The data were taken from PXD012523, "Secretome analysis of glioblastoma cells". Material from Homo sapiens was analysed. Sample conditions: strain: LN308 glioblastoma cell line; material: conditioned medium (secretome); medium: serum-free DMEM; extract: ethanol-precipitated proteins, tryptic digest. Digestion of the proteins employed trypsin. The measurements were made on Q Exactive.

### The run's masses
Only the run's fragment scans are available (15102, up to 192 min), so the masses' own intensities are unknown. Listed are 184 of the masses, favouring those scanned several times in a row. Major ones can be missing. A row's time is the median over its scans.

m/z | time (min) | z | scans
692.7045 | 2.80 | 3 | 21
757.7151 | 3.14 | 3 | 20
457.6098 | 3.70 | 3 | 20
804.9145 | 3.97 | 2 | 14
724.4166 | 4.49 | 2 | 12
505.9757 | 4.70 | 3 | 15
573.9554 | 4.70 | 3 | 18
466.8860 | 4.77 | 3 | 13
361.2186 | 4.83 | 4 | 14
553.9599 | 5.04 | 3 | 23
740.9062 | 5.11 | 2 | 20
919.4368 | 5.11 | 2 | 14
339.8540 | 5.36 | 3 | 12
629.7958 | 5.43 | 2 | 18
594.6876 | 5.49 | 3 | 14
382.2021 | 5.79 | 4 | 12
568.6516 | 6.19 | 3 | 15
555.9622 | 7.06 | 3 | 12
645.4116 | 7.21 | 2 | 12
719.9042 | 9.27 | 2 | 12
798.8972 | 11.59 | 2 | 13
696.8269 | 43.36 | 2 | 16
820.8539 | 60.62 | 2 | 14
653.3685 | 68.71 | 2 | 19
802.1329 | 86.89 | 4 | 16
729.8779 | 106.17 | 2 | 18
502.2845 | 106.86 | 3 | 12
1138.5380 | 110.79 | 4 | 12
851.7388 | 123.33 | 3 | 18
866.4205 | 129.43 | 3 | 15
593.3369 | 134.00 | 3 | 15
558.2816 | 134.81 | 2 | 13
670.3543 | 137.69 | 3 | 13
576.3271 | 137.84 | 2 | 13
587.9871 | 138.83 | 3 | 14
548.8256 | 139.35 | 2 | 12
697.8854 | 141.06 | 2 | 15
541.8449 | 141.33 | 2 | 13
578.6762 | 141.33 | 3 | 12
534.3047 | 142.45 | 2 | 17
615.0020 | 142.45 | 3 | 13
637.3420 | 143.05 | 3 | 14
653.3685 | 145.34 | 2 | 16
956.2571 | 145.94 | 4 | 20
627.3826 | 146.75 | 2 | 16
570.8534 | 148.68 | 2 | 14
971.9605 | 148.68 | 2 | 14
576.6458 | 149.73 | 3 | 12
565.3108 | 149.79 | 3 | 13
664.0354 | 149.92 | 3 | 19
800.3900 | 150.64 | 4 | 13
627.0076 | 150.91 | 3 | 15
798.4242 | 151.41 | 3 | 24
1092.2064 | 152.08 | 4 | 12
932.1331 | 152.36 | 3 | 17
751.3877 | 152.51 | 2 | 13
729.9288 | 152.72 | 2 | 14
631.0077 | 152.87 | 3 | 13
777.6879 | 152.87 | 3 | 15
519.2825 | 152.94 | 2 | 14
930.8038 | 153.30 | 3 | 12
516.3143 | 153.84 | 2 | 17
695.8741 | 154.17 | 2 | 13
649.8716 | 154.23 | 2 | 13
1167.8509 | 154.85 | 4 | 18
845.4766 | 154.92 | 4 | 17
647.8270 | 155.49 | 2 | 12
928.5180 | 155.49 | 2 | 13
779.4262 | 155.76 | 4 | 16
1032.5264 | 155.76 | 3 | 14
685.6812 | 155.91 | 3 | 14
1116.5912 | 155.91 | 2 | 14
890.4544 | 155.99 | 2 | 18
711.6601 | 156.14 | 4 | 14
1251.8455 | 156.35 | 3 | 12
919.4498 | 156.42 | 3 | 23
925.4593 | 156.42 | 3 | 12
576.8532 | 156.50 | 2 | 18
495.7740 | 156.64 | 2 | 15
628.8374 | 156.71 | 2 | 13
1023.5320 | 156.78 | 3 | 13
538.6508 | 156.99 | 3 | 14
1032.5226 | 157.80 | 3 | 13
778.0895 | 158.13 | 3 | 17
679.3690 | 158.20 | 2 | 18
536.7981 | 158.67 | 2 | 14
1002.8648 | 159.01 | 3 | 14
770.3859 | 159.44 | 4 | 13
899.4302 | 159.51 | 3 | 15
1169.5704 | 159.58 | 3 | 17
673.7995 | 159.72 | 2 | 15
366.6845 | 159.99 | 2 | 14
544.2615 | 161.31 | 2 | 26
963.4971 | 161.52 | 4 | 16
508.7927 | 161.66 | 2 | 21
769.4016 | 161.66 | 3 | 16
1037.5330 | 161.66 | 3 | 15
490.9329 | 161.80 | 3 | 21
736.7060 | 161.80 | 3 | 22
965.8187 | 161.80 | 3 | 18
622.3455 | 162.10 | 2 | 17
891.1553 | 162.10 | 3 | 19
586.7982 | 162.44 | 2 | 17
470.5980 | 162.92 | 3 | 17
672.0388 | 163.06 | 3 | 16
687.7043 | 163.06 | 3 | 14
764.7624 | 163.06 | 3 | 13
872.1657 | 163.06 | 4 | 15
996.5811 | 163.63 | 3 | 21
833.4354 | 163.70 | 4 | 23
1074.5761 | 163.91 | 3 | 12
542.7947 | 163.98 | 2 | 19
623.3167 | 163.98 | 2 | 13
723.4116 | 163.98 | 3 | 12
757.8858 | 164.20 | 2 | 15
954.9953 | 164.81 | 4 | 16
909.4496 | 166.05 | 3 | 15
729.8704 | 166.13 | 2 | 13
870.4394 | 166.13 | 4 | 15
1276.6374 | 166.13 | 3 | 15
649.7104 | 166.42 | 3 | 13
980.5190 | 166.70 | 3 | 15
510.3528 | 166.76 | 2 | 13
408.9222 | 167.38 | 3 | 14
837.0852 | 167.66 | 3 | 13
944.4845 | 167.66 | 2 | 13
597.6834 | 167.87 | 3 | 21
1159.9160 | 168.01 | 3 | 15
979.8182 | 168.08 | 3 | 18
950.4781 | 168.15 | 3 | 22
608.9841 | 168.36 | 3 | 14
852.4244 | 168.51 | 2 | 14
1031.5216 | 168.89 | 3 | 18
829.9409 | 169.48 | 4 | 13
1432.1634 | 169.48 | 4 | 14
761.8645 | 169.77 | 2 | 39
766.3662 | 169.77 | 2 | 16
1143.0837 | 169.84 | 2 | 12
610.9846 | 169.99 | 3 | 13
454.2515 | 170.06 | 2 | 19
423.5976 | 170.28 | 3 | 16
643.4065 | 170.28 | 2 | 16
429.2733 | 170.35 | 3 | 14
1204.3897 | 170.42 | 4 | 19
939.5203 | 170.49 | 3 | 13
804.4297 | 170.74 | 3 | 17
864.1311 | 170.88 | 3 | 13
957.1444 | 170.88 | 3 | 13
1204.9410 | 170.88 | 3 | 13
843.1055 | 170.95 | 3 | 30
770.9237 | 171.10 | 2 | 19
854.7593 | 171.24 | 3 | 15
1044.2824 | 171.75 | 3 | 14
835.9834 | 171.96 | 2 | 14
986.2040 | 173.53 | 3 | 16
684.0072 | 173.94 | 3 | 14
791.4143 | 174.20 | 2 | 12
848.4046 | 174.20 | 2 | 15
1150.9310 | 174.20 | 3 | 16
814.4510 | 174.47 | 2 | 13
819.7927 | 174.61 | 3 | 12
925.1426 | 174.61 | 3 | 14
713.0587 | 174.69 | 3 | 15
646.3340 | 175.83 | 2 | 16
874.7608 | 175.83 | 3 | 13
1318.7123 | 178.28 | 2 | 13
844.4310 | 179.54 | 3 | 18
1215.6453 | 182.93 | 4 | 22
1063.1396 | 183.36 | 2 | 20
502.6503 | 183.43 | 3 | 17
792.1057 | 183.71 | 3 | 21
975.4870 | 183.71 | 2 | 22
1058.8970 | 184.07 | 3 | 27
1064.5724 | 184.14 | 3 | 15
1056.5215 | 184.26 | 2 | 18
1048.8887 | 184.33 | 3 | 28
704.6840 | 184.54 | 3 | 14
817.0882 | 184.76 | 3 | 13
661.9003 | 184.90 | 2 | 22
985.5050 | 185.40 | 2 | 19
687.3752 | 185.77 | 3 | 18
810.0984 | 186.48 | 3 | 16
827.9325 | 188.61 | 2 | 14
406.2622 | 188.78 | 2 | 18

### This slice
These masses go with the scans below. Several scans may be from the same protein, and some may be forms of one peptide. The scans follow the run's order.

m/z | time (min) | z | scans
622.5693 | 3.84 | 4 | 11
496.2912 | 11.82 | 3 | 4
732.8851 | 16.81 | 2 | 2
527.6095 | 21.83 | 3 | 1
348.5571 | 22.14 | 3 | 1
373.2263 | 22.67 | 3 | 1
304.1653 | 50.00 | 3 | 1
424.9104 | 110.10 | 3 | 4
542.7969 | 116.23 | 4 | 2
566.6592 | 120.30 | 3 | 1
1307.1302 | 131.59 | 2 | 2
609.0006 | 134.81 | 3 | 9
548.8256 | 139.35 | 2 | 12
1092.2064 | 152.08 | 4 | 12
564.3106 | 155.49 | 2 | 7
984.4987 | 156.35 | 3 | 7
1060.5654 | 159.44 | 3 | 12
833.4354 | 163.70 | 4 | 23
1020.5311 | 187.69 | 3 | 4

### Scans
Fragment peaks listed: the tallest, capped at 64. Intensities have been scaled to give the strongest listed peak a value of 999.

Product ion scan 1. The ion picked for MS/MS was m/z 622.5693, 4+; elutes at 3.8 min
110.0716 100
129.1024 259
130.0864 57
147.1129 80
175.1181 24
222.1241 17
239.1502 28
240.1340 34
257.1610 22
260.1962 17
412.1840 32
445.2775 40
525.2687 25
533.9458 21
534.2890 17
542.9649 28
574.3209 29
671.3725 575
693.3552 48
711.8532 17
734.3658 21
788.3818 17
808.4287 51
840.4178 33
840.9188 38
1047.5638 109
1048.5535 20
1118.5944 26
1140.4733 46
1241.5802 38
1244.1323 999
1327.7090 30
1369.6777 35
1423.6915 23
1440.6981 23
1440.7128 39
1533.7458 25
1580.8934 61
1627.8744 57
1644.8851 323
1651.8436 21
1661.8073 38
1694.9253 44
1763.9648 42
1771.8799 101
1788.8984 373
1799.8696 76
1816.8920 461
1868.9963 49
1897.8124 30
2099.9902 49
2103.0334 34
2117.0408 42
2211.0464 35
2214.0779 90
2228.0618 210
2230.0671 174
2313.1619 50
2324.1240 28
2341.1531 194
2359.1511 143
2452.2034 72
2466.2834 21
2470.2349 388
Assignment: no reliable match

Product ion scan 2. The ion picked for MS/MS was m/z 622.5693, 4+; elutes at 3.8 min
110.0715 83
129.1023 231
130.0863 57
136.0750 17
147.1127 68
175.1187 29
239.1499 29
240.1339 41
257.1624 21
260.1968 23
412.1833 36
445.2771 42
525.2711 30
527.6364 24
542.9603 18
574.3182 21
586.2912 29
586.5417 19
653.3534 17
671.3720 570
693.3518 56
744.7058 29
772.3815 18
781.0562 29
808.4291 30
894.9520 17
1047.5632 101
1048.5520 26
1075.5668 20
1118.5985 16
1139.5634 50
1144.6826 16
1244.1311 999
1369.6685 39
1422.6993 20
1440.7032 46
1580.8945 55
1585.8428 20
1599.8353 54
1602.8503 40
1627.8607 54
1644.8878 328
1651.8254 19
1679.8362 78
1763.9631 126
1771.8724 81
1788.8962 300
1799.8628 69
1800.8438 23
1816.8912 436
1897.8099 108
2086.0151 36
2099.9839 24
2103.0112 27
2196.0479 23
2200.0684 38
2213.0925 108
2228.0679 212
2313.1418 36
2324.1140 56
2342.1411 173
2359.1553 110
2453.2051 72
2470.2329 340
Assignment: unidentified

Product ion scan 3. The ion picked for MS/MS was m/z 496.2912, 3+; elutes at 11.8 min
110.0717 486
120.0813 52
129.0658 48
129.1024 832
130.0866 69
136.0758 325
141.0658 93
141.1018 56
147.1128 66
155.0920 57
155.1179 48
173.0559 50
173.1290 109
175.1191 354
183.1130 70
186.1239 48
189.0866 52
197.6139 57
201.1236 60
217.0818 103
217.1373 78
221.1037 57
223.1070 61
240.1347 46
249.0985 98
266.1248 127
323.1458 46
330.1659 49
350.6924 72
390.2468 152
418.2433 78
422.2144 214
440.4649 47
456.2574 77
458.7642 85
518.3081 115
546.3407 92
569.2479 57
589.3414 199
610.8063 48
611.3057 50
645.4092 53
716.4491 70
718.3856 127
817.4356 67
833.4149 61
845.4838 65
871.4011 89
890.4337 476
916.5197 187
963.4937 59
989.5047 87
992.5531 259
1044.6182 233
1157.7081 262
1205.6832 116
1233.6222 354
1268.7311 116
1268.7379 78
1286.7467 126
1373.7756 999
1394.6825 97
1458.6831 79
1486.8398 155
Assignment: LSGVLTVK(cam)AGDTIR 0.30 / LSGVLTVKAGD(cam)TIR 0.05
Labelled peaks (best match):
y1 +R	175.1191
y8	916.5197
y8++	458.7642
y12	1286.7467
y13 +S	1373.7756
b2 +LS	201.1236
y3-H2O++	186.1239
y12-H2O	1268.7311
b2-H2O	183.1130
b3-H2O	240.1347
a2	173.1290
internal-DTI	330.1659

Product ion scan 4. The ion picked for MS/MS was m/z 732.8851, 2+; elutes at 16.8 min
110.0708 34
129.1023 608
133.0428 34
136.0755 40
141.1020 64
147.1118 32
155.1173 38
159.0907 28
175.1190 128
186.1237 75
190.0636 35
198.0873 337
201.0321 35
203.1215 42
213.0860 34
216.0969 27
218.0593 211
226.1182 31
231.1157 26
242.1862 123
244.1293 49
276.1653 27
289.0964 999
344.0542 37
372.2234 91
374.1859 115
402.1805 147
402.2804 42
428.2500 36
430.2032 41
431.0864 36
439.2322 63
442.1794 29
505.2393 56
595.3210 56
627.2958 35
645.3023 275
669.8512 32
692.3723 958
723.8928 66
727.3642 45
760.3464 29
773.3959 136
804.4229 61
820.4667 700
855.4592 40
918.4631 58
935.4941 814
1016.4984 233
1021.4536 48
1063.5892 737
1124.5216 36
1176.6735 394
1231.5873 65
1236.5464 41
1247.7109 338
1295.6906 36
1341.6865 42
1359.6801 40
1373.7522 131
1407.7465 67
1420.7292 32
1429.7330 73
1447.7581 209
Assignment: GC(cam)ALKDKPGVYTR 0.99
Labelled peaks:
y1 +R	175.1190
y2 +T	276.1653
y3 +Y	439.2322
y5 +GV	595.3210
y6 +P	692.3723
y7 +K	820.4667
y8 +D	935.4941
y9 +K	1063.5892
y10 +L	1176.6735
y11 +A	1247.7109
y12 +C(cam)	1407.7465
b2 +GC(cam)	218.0593
b3 +A	289.0964
b4 +L	402.1805
b6 +KD	645.3023
b7 +K	773.3959
y8-NH3	918.4631
b6-H2O	627.2958
a2	190.0636
a4	374.1859
internal-LK	242.1862
internal-KD	244.1293
internal-KDK	372.2234
internal-ALKD	428.2500
immonium C(cam)	133.0428
immonium Y	136.0755

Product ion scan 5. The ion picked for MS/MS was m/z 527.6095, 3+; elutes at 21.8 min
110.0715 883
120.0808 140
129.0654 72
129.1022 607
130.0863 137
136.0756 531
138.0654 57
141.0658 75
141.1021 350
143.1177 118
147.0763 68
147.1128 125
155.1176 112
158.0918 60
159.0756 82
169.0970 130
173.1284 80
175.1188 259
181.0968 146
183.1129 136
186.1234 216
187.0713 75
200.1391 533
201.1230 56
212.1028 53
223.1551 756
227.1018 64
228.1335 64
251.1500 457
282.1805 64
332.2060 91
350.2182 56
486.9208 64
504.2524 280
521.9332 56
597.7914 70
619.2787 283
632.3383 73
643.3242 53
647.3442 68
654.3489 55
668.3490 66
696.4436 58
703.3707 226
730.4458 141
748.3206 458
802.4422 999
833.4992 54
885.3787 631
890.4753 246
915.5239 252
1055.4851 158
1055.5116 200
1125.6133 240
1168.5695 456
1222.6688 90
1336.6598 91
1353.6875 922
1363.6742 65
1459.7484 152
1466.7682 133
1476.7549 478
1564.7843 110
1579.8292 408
Assignment: NIK(cam)LGIHEDSQNR 0.75 / (cam)-NIKLGIHEDSQNR 0.15
Labelled peaks (best match):
y1 +R	175.1188
y4 +SQN	504.2524
y5 +D	619.2787
y6 +E	748.3206
y7 +H	885.3787
y9 +GI	1055.4851
y10 +L	1168.5695
y11 +K(cam)	1353.6875
y12 +I	1466.7682
b2 +NI	228.1335
b6	696.4436
b7 +H	833.4992
y1-NH3	158.0918
y11-NH3	1336.6598
a2	200.1391
prec-NH3+++	521.9332
immonium H	110.0715

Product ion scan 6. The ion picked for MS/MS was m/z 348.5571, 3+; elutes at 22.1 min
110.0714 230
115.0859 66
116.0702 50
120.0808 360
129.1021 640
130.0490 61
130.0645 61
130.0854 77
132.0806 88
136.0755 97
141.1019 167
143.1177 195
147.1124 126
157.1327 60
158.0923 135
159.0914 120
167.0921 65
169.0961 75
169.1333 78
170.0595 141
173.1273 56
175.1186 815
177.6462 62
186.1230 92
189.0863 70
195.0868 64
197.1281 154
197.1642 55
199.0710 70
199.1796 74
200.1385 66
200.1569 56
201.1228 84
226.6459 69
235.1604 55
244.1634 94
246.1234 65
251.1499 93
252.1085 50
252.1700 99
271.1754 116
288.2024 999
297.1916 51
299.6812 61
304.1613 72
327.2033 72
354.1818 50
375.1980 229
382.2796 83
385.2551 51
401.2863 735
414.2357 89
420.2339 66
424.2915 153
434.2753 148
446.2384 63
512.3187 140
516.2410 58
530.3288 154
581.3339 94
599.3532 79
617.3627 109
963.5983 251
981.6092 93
Assignment: (cam)-KKLSELLR 0.45 / KK(cam)LSELLR 0.15 / K(cam)KLSELLR 0.10
Labelled peaks (best match):
y1 +R	175.1186
y2 +L	288.2024
y3 +L	401.2863
y4 +E	530.3288
y5 +S	617.3627
b1 +(cam)-K	186.1230
y1-NH3	158.0923
y2-NH3	271.1754
y4-H2O	512.3187
y5-H2O	599.3532
b2-NH3	297.1916

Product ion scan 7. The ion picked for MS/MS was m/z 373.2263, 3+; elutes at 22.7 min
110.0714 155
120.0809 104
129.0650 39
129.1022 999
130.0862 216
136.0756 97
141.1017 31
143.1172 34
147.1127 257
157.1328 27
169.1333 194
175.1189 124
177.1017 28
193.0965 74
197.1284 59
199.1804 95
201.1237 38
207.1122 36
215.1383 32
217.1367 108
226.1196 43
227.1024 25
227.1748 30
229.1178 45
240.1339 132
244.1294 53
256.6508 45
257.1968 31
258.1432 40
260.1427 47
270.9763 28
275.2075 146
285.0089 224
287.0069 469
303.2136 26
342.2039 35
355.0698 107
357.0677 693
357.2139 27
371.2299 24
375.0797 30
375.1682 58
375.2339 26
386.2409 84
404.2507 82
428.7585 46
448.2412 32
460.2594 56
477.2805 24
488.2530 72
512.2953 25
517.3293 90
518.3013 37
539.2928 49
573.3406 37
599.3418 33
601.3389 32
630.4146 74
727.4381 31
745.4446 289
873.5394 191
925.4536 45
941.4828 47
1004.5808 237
Assignment: IMKDILEKK 0.99
Labelled peaks:
y1 +K	147.1127
y2 +K	275.2075
y3 +E	404.2507
y4 +L	517.3293
y5 +I	630.4146
y6 +D	745.4446
y7 +K	873.5394
y8 +M	1004.5808
b4	488.2530
b5 +I	601.3389
y1-H2O	129.1022
y1-NH3	130.0862
y2-H2O	257.1968
y3-H2O	386.2409
y6-H2O	727.4381
y7-NH3++	428.7585
b8-H2O++	477.2805
a2	217.1367
a4	460.2594
a5	573.3406
internal-DIL	342.2039
internal-KDI	357.2139
internal-LEK	371.2299
internal-MKD	375.1682

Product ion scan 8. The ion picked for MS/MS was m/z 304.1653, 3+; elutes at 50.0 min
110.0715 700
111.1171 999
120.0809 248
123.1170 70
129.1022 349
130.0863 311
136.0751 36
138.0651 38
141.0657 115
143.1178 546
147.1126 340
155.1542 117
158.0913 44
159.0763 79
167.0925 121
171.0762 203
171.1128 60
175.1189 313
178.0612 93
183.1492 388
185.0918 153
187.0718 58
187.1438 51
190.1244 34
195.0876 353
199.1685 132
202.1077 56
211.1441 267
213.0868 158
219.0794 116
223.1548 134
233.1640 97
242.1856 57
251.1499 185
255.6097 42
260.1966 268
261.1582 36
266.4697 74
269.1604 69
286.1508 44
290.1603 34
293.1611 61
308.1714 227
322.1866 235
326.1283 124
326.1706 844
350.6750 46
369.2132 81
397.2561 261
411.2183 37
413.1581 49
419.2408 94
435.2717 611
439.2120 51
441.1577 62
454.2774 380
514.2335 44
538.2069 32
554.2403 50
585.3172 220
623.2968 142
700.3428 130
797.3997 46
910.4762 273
Assignment: (+26)-IADMGHLK 0.80
Labelled peaks:
y1 +K	147.1126
y2 +L	260.1966
y3 +H	397.2561
y4 +G	454.2774
y5 +M	585.3172
y5++	293.1611
y6 +D	700.3428
y6++	350.6750
b2 +(+26)-IA	211.1441
b3 +D	326.1706
b5 +MG	514.2335
y1-H2O	129.1022
y1-NH3	130.0863
y2-H2O	242.1856
a2	183.1492
prec	910.4762
internal-GHL	308.1714
internal-MGH	326.1283
internal-MGHL	439.2120
internal-DMGH	441.1577
immonium H	110.0715

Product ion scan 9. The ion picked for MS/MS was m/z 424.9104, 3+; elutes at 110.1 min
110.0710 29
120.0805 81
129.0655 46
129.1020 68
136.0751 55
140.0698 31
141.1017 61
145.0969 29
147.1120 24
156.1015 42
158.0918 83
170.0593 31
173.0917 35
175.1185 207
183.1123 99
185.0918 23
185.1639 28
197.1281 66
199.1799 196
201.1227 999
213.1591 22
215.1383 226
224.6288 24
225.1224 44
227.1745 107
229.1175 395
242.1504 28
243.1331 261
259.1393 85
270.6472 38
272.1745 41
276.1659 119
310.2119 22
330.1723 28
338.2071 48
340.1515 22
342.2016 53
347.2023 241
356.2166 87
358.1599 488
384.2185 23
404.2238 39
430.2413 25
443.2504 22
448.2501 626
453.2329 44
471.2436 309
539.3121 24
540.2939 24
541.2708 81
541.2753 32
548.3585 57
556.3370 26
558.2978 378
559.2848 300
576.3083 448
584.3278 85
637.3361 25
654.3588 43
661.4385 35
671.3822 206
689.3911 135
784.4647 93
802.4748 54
Assignment: DLELLIQTATR 0.99
Labelled peaks:
y1 +R	175.1185
y2 +T	276.1659
y3 +A	347.2023
y4 +T	448.2501
y4++	224.6288
y5 +Q	576.3083
y6 +I	689.3911
y7 +L	802.4748
b2 +DL	229.1175
b3 +E	358.1599
b4 +L	471.2436
b5 +L	584.3278
y1-NH3	158.0918
y2-NH3	259.1393
y4-H2O	430.2413
y5-H2O	558.2978
y5-NH3	559.2848
y6-H2O	671.3822
y7-H2O	784.4647
b3-H2O	340.1515
b4-H2O	453.2329
a2	201.1227
a4	443.2504
internal-TA-CO	145.0969
internal-TA	173.0917
internal-LL-CO	199.1799
internal-LE-CO	215.1383
internal-LE-H2O	225.1224
internal-LL	227.1745
internal-IQ	242.1504
internal-LE	243.1331
internal-LEL-H2O	338.2071
internal-LEL	356.2166

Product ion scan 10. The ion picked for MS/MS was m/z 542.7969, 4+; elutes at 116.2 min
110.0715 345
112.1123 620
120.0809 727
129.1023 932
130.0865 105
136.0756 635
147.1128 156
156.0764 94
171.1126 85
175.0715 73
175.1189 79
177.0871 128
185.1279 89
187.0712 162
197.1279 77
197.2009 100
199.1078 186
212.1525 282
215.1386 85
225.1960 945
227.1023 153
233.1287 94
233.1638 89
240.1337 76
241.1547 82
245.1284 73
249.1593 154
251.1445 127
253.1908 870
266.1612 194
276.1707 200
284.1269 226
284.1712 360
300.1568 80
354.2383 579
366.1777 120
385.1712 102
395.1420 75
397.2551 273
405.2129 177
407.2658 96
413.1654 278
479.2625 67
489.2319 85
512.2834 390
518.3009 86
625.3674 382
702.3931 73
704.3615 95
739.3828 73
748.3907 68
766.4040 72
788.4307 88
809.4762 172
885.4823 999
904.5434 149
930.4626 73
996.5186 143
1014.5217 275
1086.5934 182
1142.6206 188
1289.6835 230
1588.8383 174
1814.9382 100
Assignment: (+26)-ILTPEGEIFKEPYLDIHK 0.85
Labelled peaks:
y1 +K	147.1128
y2 +H	284.1712
y3 +I	397.2551
y4 +D	512.2834
y5 +L	625.3674
y6 +Y	788.4307
y7 +P	885.4823
y8 +E	1014.5217
y9 +K	1142.6206
y10 +F	1289.6835
y13 +GEI	1588.8383
y15 +PE	1814.9382
b2 +(+26)-IL	253.1908
b3 +T	354.2383
b7	766.4040
y1-H2O	129.1023
y1-NH3	130.0865
y2-H2O	266.1612
y8-H2O	996.5186
b7-H2O	748.3907
a1	112.1123
a2	225.1960
internal-TP-CO	171.1126
internal-EG	187.0712
internal-LT-H2O	197.1279
internal-TP	199.1078
internal-LT	215.1386
internal-PE	227.1023
internal-FK	276.1707
internal-GEI	300.1568
internal-DIH	366.1777
internal-TPEG	385.1712
internal-FKE	405.2129
internal-PEGE	413.1654
internal-LDIH	479.2625
internal-PYLD	489.2319
internal-EIFK	518.3009
immonium H	110.0715
immonium F	120.0809
immonium Y	136.0756

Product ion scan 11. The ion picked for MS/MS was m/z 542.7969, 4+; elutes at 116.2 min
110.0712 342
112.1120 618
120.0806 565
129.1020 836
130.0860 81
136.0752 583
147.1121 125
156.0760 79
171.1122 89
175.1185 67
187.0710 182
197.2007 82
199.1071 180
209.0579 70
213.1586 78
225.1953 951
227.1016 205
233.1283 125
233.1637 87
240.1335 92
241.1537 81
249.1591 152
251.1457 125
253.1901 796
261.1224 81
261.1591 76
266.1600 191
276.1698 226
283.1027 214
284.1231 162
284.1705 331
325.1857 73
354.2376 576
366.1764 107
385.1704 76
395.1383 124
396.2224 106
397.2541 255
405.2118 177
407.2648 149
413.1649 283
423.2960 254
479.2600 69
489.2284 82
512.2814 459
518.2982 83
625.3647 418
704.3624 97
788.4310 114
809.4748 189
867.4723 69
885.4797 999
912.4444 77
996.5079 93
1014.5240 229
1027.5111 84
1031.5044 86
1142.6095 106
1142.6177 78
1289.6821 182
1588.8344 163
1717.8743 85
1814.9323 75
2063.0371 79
The same precursor as scan 10 and at about the same time. Shared peaks include scan 10's y5, y6, y7, y8, y9, y10, y13 and y15.
Assignment: (+26)-ILTPEGEIFKEPYLDIHK 0.85
Labelled peaks:
y1 +K	147.1121
y2 +H	284.1705
y3 +I	397.2541
y4 +D	512.2814
y5 +L	625.3647
y6 +Y	788.4310
y7 +P	885.4797
y8 +E	1014.5240
y9 +K	1142.6177
y10 +F	1289.6821
y13 +GEI	1588.8344
y14 +E	1717.8743
y15 +P	1814.9323
b2 +(+26)-IL	253.1901
b3 +T	354.2376
y1-H2O	129.1020
y1-NH3	130.0860
y2-H2O	266.1600
y7-H2O	867.4723
y8-H2O	996.5079
a1	112.1120
a2	225.1953
internal-TP-CO	171.1122
internal-EG	187.0710
internal-TP	199.1071
internal-PE	227.1016
internal-PY-CO	233.1283
internal-IF-CO	233.1637
internal-PY	261.1224
internal-IF	261.1591
internal-FK	276.1698
internal-PEG	284.1231
internal-DIH	366.1764
internal-TPEG	385.1704
internal-FKE	405.2118
internal-PEGE	413.1649
internal-LDIH	479.2600
internal-EIFK	518.2982
immonium H	110.0712
immonium F	120.0806
immonium Y	136.0752

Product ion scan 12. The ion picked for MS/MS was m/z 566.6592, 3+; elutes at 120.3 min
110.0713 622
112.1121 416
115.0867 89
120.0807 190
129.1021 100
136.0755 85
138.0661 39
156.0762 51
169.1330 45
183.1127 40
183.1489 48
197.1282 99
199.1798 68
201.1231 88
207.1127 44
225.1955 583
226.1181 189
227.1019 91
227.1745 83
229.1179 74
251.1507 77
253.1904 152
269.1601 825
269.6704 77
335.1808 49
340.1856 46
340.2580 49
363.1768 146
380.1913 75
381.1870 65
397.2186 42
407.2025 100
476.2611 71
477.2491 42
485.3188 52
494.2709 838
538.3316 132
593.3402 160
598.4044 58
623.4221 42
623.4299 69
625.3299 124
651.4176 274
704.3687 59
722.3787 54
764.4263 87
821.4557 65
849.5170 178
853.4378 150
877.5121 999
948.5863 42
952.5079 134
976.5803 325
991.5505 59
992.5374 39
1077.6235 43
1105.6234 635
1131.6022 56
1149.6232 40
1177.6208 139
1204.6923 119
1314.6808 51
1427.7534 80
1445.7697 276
Assignment: (+26)-LLERLPEVEVPQHL 0.80
Labelled peaks:
y2 +HL	269.1601
y3 +Q	397.2186
y4 +P	494.2709
y5 +V	593.3402
y6 +E	722.3787
y7 +V	821.4557
y12	1445.7697
b2 +(+26)-LL	253.1904
b4 +ER	538.3316
b4++	269.6704
b5 +L	651.4176
b7 +PE	877.5121
b8 +V	976.5803
b9 +E	1105.6234
b10 +V	1204.6923
y2-H2O	251.1507
y3-NH3	380.1913
y4-H2O	476.2611
y4-NH3	477.2491
y6-H2O	704.3687
y12-H2O	1427.7534
a1	112.1121
a2	225.1955
a5	623.4221
a7	849.5170
a8	948.5863
a9	1077.6235
internal-VP-CO	169.1330
internal-VP	197.1282
internal-EV-CO	201.1231
internal-PQ	226.1181
internal-PE	227.1019
internal-EV	229.1179
internal-LPE	340.1856
internal-PQH	363.1768
immonium H	110.0713

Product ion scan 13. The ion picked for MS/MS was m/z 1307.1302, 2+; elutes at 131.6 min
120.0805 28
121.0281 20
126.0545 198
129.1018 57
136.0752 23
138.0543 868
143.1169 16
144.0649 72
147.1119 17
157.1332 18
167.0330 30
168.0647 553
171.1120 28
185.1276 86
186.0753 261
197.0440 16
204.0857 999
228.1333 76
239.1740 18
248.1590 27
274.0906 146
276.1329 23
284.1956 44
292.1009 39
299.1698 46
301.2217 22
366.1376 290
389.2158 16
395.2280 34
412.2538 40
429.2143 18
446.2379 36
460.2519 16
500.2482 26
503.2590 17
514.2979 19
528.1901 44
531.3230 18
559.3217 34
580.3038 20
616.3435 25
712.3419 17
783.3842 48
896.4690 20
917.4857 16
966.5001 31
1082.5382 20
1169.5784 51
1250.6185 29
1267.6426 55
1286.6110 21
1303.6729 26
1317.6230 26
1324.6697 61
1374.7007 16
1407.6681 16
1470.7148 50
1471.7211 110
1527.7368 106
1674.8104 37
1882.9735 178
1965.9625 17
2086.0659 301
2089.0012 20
Assignment: IAVQFGPGFSWIANFTK, glycosylated (about 730 Da of glycan, composition uncertain) 0.90
Labelled peaks:
y1 +K	147.1119
y2 +T	248.1590
y3 +F	395.2280
y5 +AN	580.3038
y8 +SWI	966.5001
y11 +PGF	1267.6426
y12 +G	1324.6697
y13 +F	1471.7211
b2 +IA	185.1276
b3 +V	284.1956
b4 +Q	412.2538
b5 +F	559.3217
b6 +G	616.3435
b9 +PGF	917.4857
b12 +SWI	1303.6729
b13 +A	1374.7007
y1-H2O	129.1018
y11-NH3	1250.6185
a2	157.1332
a5	531.3230
oxonium HexNAc fragment	138.0543
oxonium HexNAc fragment	144.0649
oxonium HexNAc-2H2O	168.0647
oxonium HexNAc-H2O	186.0753
oxonium HexNAc	204.0857
oxonium HexHexNAc	366.1376
oxonium Hex2HexNAc	528.1901
Y0	1882.9735
Y1	2086.0659
internal-AV-CO	143.1169
internal-AV	171.1120
internal-VQ	228.1333
internal-QF	276.1329
internal-AVQ	299.1698
internal-AVQF	446.2379
immonium F	120.0805

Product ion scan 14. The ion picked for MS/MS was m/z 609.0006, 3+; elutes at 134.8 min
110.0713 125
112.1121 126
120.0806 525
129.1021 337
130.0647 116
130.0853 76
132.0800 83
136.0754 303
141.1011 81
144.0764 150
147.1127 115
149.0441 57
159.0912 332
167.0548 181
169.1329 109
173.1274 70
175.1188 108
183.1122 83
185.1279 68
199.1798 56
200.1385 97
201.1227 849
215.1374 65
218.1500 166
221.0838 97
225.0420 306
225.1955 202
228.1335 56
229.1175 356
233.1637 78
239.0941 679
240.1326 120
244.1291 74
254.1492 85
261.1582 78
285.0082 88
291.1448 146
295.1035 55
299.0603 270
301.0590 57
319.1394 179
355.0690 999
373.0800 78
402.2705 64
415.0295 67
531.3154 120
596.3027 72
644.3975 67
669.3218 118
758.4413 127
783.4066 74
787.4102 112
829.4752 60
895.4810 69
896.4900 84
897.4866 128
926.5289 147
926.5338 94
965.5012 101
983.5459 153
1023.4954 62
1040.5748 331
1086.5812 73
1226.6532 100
Assignment: DLLGTVWGGPANLEAIAK 0.99
Labelled peaks:
y1 +K	147.1127
y2 +A	218.1500
y4 +AI	402.2705
y5 +E	531.3154
y6 +L	644.3975
y7 +N	758.4413
y8 +A	829.4752
y9 +P	926.5289
y10 +G	983.5459
y11 +G	1040.5748
y12 +W	1226.6532
b2 +DL	229.1175
y1-H2O	129.1021
y1-NH3	130.0853
y2-H2O	200.1385
a2	201.1227
internal-PANLEA	596.3027
immonium W	159.0912

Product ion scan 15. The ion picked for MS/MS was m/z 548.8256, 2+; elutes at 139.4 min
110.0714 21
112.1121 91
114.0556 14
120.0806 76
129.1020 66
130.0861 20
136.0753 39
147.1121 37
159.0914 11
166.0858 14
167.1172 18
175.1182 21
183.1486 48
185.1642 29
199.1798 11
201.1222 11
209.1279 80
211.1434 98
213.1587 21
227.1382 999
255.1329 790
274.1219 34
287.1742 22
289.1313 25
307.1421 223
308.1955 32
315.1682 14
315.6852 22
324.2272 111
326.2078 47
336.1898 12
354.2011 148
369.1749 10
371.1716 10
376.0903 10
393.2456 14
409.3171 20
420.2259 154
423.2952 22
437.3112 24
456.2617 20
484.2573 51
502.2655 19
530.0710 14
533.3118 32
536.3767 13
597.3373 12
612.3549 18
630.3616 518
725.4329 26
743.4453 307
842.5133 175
Assignment: (+26)-DLVLPLLC(cam)K 0.85
Labelled peaks:
y1 +K	147.1121
y2 +C(cam)	307.1421
y3 +L	420.2259
y4 +L	533.3118
y5 +P	630.3616
y5++	315.6852
y6 +L	743.4453
y7 +V	842.5133
b2 +(+26)-DL	255.1329
b3 +V	354.2011
y1-H2O	129.1020
y1-NH3	130.0861
y2-H2O	289.1313
b3-H2O	336.1898
a1	114.0556
a2	227.1382
a3	326.2078
internal-LP-CO	183.1486
internal-LV-CO	185.1642
internal-LP	211.1434
internal-LV	213.1587
internal-LC(cam)	274.1219
internal-LPL	324.2272
internal-LVLP	423.2952
internal-LPLL	437.3112
internal-PLLC(cam)	484.2573

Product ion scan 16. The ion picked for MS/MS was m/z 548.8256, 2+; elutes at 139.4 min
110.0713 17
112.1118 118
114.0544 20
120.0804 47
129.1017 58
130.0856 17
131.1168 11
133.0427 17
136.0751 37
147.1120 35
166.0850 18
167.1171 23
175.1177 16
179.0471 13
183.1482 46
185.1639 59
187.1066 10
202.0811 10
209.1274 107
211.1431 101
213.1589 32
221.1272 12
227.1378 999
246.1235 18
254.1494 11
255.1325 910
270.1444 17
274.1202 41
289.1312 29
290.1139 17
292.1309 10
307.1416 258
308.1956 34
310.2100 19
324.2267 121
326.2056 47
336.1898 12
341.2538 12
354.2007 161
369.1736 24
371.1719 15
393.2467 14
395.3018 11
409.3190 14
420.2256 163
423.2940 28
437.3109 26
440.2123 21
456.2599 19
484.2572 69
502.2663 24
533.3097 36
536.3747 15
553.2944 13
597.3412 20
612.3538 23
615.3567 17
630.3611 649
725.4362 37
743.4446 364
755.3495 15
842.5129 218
The same precursor as scan 15 and at about the same time. The peaks in common include scan 15's b3, y1, y2, y3, y4, y5, y6 and y7.
Assignment: (+26)-DLVLPLLC(cam)K 0.85
Labelled peaks:
y1 +K	147.1120
y2 +C(cam)	307.1416
y3 +L	420.2256
y4 +L	533.3097
y5 +P	630.3611
y6 +L	743.4446
y7 +V	842.5129
b2 +(+26)-DL	255.1325
b3 +V	354.2007
y1-H2O	129.1017
y1-NH3	130.0856
y2-H2O	289.1312
y2-NH3	290.1139
b3-H2O	336.1898
a1	114.0544
a2	227.1378
a3	326.2056
internal-LP-CO	183.1482
internal-LV-CO	185.1639
internal-LP	211.1431
internal-LV	213.1589
internal-LC(cam)-CO	246.1235
internal-LC(cam)	274.1202
internal-VLP	310.2100
internal-LPL	324.2267
internal-LVLP	423.2940
internal-LPLL	437.3109
internal-PLLC(cam)	484.2572
immonium C(cam)	133.0427

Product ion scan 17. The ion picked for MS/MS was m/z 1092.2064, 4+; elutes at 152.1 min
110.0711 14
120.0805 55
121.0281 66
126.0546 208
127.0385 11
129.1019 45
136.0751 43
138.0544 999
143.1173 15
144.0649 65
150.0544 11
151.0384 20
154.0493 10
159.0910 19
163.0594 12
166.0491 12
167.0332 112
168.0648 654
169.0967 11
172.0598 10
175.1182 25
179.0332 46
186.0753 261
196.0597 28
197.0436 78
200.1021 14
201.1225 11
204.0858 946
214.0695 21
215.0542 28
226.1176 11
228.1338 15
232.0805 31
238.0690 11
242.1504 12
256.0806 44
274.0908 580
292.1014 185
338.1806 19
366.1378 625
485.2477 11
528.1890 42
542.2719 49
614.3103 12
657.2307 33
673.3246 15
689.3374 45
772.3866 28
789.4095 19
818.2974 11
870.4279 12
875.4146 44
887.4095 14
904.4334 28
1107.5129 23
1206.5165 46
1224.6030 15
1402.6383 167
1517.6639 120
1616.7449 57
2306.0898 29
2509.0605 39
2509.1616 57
Assignment: not identified

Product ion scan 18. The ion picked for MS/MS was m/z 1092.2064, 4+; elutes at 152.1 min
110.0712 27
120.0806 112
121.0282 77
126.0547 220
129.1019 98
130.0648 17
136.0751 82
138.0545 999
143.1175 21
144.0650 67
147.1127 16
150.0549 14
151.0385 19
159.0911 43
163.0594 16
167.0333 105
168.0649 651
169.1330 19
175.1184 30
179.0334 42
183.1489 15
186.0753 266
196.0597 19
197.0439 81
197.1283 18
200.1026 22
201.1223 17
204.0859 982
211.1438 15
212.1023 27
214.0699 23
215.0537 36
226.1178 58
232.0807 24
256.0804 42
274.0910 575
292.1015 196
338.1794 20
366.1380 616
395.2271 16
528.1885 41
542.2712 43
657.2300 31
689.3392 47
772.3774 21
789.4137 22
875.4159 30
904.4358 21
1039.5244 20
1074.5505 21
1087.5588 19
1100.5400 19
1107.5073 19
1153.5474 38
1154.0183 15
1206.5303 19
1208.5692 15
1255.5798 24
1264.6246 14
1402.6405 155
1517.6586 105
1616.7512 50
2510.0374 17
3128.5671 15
Assignment: no reliable match

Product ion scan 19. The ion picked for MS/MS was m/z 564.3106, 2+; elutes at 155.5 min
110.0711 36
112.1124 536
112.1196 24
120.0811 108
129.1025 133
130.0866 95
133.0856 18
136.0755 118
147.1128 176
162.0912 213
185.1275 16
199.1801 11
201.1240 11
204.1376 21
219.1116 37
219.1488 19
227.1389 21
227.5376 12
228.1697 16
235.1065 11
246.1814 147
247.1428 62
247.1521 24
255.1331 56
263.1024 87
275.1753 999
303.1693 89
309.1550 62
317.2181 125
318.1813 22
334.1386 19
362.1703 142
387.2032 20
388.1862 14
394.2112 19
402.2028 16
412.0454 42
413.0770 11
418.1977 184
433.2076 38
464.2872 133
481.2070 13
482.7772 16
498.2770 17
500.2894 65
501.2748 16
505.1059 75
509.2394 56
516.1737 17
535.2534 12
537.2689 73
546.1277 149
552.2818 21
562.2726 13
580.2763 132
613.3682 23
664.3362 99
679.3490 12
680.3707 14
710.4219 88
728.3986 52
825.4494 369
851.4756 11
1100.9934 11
Assignment: (+26)-YLDFVFAVK 0.85
Labelled peaks:
y1 +K	147.1128
y2 +V	246.1814
y3 +A	317.2181
y4 +F	464.2872
y6 +FV	710.4219
y7 +D	825.4494
b2 +(+26)-YL	303.1693
b3 +D	418.1977
b5 +FV	664.3362
y1-H2O	129.1025
y1-NH3	130.0866
y2-H2O	228.1697
a1	162.0912
a2	275.1753
internal-FA	219.1116
internal-FV-CO	219.1488
internal-DF-CO	235.1065
internal-FV	247.1428
internal-DF	263.1024
internal-VFA	318.1813
internal-DFV	362.1703
internal-FVF	394.2112
internal-DFVF	509.2394
immonium F	120.0811
immonium Y	136.0755

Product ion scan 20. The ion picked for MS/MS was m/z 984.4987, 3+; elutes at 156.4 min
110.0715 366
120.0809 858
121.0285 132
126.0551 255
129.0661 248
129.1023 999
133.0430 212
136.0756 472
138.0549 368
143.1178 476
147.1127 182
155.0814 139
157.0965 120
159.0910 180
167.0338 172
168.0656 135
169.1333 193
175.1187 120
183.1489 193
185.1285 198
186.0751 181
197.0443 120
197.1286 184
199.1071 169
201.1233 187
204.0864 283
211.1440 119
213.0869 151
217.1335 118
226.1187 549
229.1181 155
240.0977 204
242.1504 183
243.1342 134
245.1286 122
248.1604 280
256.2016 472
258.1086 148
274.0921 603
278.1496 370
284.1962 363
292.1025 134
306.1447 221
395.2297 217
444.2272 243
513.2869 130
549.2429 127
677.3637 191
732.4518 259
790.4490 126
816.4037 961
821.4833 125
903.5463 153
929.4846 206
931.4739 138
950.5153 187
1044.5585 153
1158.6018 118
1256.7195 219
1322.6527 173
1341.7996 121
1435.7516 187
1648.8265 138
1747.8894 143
Assignment: (cam)-TFFILHDINSDGVLDEQELEALFTK 0.30
Labelled peaks:
y1 +K	147.1127
y2 +T	248.1604
y3 +F	395.2297
y7	821.4833
y8 +E	950.5153
y11 +DEQ	1322.6527
y12 +L	1435.7516
b2 +(cam)-TF	306.1447
b7	931.4739
b8 +I	1044.5585
b9 +N	1158.6018
y1-H2O	129.1023
a2	278.1496
immonium H	110.0715
immonium F	120.0809

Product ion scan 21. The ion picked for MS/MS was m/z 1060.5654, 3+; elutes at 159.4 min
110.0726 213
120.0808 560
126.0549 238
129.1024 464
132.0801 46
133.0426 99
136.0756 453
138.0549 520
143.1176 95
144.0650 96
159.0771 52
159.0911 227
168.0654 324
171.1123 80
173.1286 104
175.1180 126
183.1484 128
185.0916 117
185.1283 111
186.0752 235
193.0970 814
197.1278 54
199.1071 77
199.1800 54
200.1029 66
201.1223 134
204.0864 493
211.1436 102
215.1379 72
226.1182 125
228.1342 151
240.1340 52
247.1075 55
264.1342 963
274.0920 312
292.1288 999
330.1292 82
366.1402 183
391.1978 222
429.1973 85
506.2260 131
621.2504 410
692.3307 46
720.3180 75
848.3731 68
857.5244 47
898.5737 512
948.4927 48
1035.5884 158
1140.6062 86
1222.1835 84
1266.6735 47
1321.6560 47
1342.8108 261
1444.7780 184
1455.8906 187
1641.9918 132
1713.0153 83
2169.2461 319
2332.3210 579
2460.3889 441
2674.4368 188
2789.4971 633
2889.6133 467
Assignment: (cam)-YAVDDVQYVDEIASVLTSQKPSVLLTLR 0.75
Labelled peaks:
y1 +R	175.1180
y8	898.5737
y12	1342.8108
y13 +L	1455.8906
y15 +SV	1641.9918
y16 +A	1713.0153
y19++ +DEI	1035.5884
y20 +V	2169.2461
y21 +Y	2332.3210
y22 +Q	2460.3889
y24 +DV	2674.4368
y25 +D	2789.4971
y26++ +V	1444.7780
b2 +(cam)-YA	292.1288
b3 +V	391.1978
b4 +D	506.2260
b5 +D	621.2504
b6 +V	720.3180
b7 +Q	848.3731
y22-NH3++	1222.1835
a1	193.0970
a2	264.1342
internal-AV-CO	143.1176
internal-AS	159.0771
internal-AV	171.1123
internal-PS	185.0916
internal-IA	185.1283
internal-LT-H2O	197.1278
internal-LT	215.1379
internal-VQ	228.1342
internal-VDD	330.1292
internal-VDDV	429.1973
immonium Y	136.0756

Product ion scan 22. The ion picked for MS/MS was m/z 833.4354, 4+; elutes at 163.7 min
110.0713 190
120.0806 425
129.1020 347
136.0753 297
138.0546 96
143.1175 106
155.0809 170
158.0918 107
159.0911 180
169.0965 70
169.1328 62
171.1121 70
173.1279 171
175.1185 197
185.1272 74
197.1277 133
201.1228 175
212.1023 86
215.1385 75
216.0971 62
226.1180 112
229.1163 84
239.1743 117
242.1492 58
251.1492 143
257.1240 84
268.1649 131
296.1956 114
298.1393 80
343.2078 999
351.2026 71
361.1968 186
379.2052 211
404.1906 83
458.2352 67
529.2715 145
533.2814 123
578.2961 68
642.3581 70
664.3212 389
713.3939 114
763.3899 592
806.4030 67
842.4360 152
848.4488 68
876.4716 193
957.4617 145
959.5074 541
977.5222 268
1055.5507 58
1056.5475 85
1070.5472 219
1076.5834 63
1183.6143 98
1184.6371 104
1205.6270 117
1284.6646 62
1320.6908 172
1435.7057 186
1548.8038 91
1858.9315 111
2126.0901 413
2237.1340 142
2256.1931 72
Assignment: HLQPGMVLTVEPGIYFIDHLLDEALADPAR 0.99
Labelled peaks:
y1 +R	175.1185
y3 +PA	343.2078
y4 +D	458.2352
y5 +A	529.2715
y6 +L	642.3581
y7 +A	713.3939
y8 +E	842.4360
y9 +D	957.4617
y10 +L	1070.5472
y11 +L	1183.6143
y12 +H	1320.6908
y13 +D	1435.7057
y14 +I	1548.8038
y16 +YF	1858.9315
y19 +PGI	2126.0901
y23++	1284.6646
b2 +HL	251.1492
b3 +Q	379.2052
b5 +PG	533.2814
b6 +M	664.3212
b7 +V	763.3899
b8 +L	876.4716
b9 +T	977.5222
b10 +V	1076.5834
b11 +E	1205.6270
y1-NH3	158.0918
y20-H2O	2237.1340
b3-H2O	361.1968
b9-H2O	959.5074
internal-GI-CO	143.1175
internal-PG	155.0809
internal-PA	169.0965
internal-GI	171.1121
internal-TV-CO	173.1279
internal-AL	185.1272
internal-LT-H2O	197.1277
internal-TV	201.1228
internal-LT	215.1385
internal-QP	226.1180
internal-VE	229.1163
internal-LQ	242.1492
internal-PGI	268.1649
internal-PGIYF	578.2961
immonium H	110.0713
immonium F	120.0806
immonium Y	136.0753

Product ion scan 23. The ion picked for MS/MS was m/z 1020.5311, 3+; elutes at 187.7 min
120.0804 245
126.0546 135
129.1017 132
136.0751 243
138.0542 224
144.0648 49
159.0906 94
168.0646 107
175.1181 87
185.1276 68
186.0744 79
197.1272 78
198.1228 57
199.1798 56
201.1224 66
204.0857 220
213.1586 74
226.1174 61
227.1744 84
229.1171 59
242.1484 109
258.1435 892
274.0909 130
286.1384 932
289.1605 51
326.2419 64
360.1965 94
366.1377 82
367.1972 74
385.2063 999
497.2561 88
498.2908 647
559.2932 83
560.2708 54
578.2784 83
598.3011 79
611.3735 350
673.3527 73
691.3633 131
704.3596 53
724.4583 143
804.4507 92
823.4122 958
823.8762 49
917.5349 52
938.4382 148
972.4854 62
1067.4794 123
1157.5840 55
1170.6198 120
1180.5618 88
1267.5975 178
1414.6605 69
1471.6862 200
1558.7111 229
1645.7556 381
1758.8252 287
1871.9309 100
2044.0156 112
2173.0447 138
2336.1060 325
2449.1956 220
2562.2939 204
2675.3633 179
Assignment: (cam)-DLVILLYETALLSSGFSLEDPQTHANR 0.70
Labelled peaks:
y1 +R	175.1181
y2 +N	289.1605
y3 +A	360.1965
y4 +H	497.2561
y5 +T	598.3011
y7 +PQ	823.4122
y8 +D	938.4382
y9 +E	1067.4794
y10 +L	1180.5618
y11 +S	1267.5975
y12 +F	1414.6605
y13 +G	1471.6862
y14 +S	1558.7111
y15 +S	1645.7556
y16 +L	1758.8252
y17 +L	1871.9309
y19 +TA	2044.0156
y20 +E	2173.0447
y21 +Y	2336.1060
y22 +L	2449.1956
y23 +L	2562.2939
y24 +I	2675.3633
b2 +(cam)-DL	286.1384
b3 +V	385.2063
b4 +I	498.2908
b5 +L	611.3735
b6 +L	724.4583
b3-H2O	367.1972
a2	258.1435
internal-AL	185.1276
internal-PQ-CO	198.1228
internal-IL-CO	199.1798
internal-LS	201.1224
internal-LV	213.1586
internal-PQ	226.1174
internal-IL	227.1744
internal-LVI	326.2419
immonium F	120.0804
immonium Y	136.0751

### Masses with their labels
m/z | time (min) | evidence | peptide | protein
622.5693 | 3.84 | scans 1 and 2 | unknown | -
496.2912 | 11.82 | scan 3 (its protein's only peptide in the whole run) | LSGVLTVK(cam)AGDTIR (only a guess) | TTN, if the peptide is right (rests on one peptide)
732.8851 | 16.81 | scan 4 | GC(cam)ALKDKPGVYTR | PLAU
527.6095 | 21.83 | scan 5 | NIK(cam)LGIHEDSQNR (site uncertain) | HSP90AA1
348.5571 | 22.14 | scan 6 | (cam)-KKLSELLR (only a guess) | HSP90AA1, if the peptide is right
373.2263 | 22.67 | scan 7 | IMKDILEKK | HSP90AA1
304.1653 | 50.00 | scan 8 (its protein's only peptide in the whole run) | (+26)-IADMGHLK (uncertain) | PCNA, if the peptide is right (rests on one peptide)
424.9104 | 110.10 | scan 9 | DLELLIQTATR | NUCB1
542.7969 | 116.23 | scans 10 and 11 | (+26)-ILTPEGEIFKEPYLDIHK | HHIP
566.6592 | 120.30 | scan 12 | (+26)-LLERLPEVEVPQHL (uncertain) | NUCB1, if the peptide is right
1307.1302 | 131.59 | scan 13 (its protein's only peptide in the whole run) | IAVQFGPGFSWIANFTK plus an N-glycan near 730 Da; its composition is open | LAMP2 (rests on one peptide)
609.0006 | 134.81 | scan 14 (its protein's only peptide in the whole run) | DLLGTVWGGPANLEAIAK | ECHDC1 (rests on one peptide)
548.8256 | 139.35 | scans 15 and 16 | (+26)-DLVLPLLC(cam)K | HHIP
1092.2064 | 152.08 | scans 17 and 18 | unknown | -
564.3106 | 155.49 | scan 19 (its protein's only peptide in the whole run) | (+26)-YLDFVFAVK | LAMP2 (rests on one peptide)
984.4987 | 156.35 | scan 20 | (cam)-TFFILHDINSDGVLDEQELEALFTK (only a guess) | NUCB1, if the peptide is right
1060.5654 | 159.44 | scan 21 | (cam)-YAVDDVQYVDEIASVLTSQKPSVLLTLR (uncertain) | PEPD, if the peptide is right
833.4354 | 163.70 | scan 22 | HLQPGMVLTVEPGIYFIDHLLDEALADPAR | PEPD
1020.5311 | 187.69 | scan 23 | (cam)-DLVILLYETALLSSGFSLEDPQTHANR (uncertain) | HSP90AA1, if the peptide is right

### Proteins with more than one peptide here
- Scans 5 and 7: 2 peptides of Heat shock protein HSP 90-alpha (HSP90AA1, P07900). These scans cover residues 444-456 and 574-582 of its 732 residues. Scans 6 and 23 may belong here too.
- Scans 10, 11, 15 and 16: 2 peptides of Hedgehog-interacting protein (HHIP, Q96QV1). These scans cover residues 134-142 and 253-270 of its 700 residues.
- Scans 13 and 19: 2 peptides of Lysosome-associated membrane glycoprotein 2 (LAMP2, P13473). These scans cover residues 88-104 and 281-289 of its 410 residues.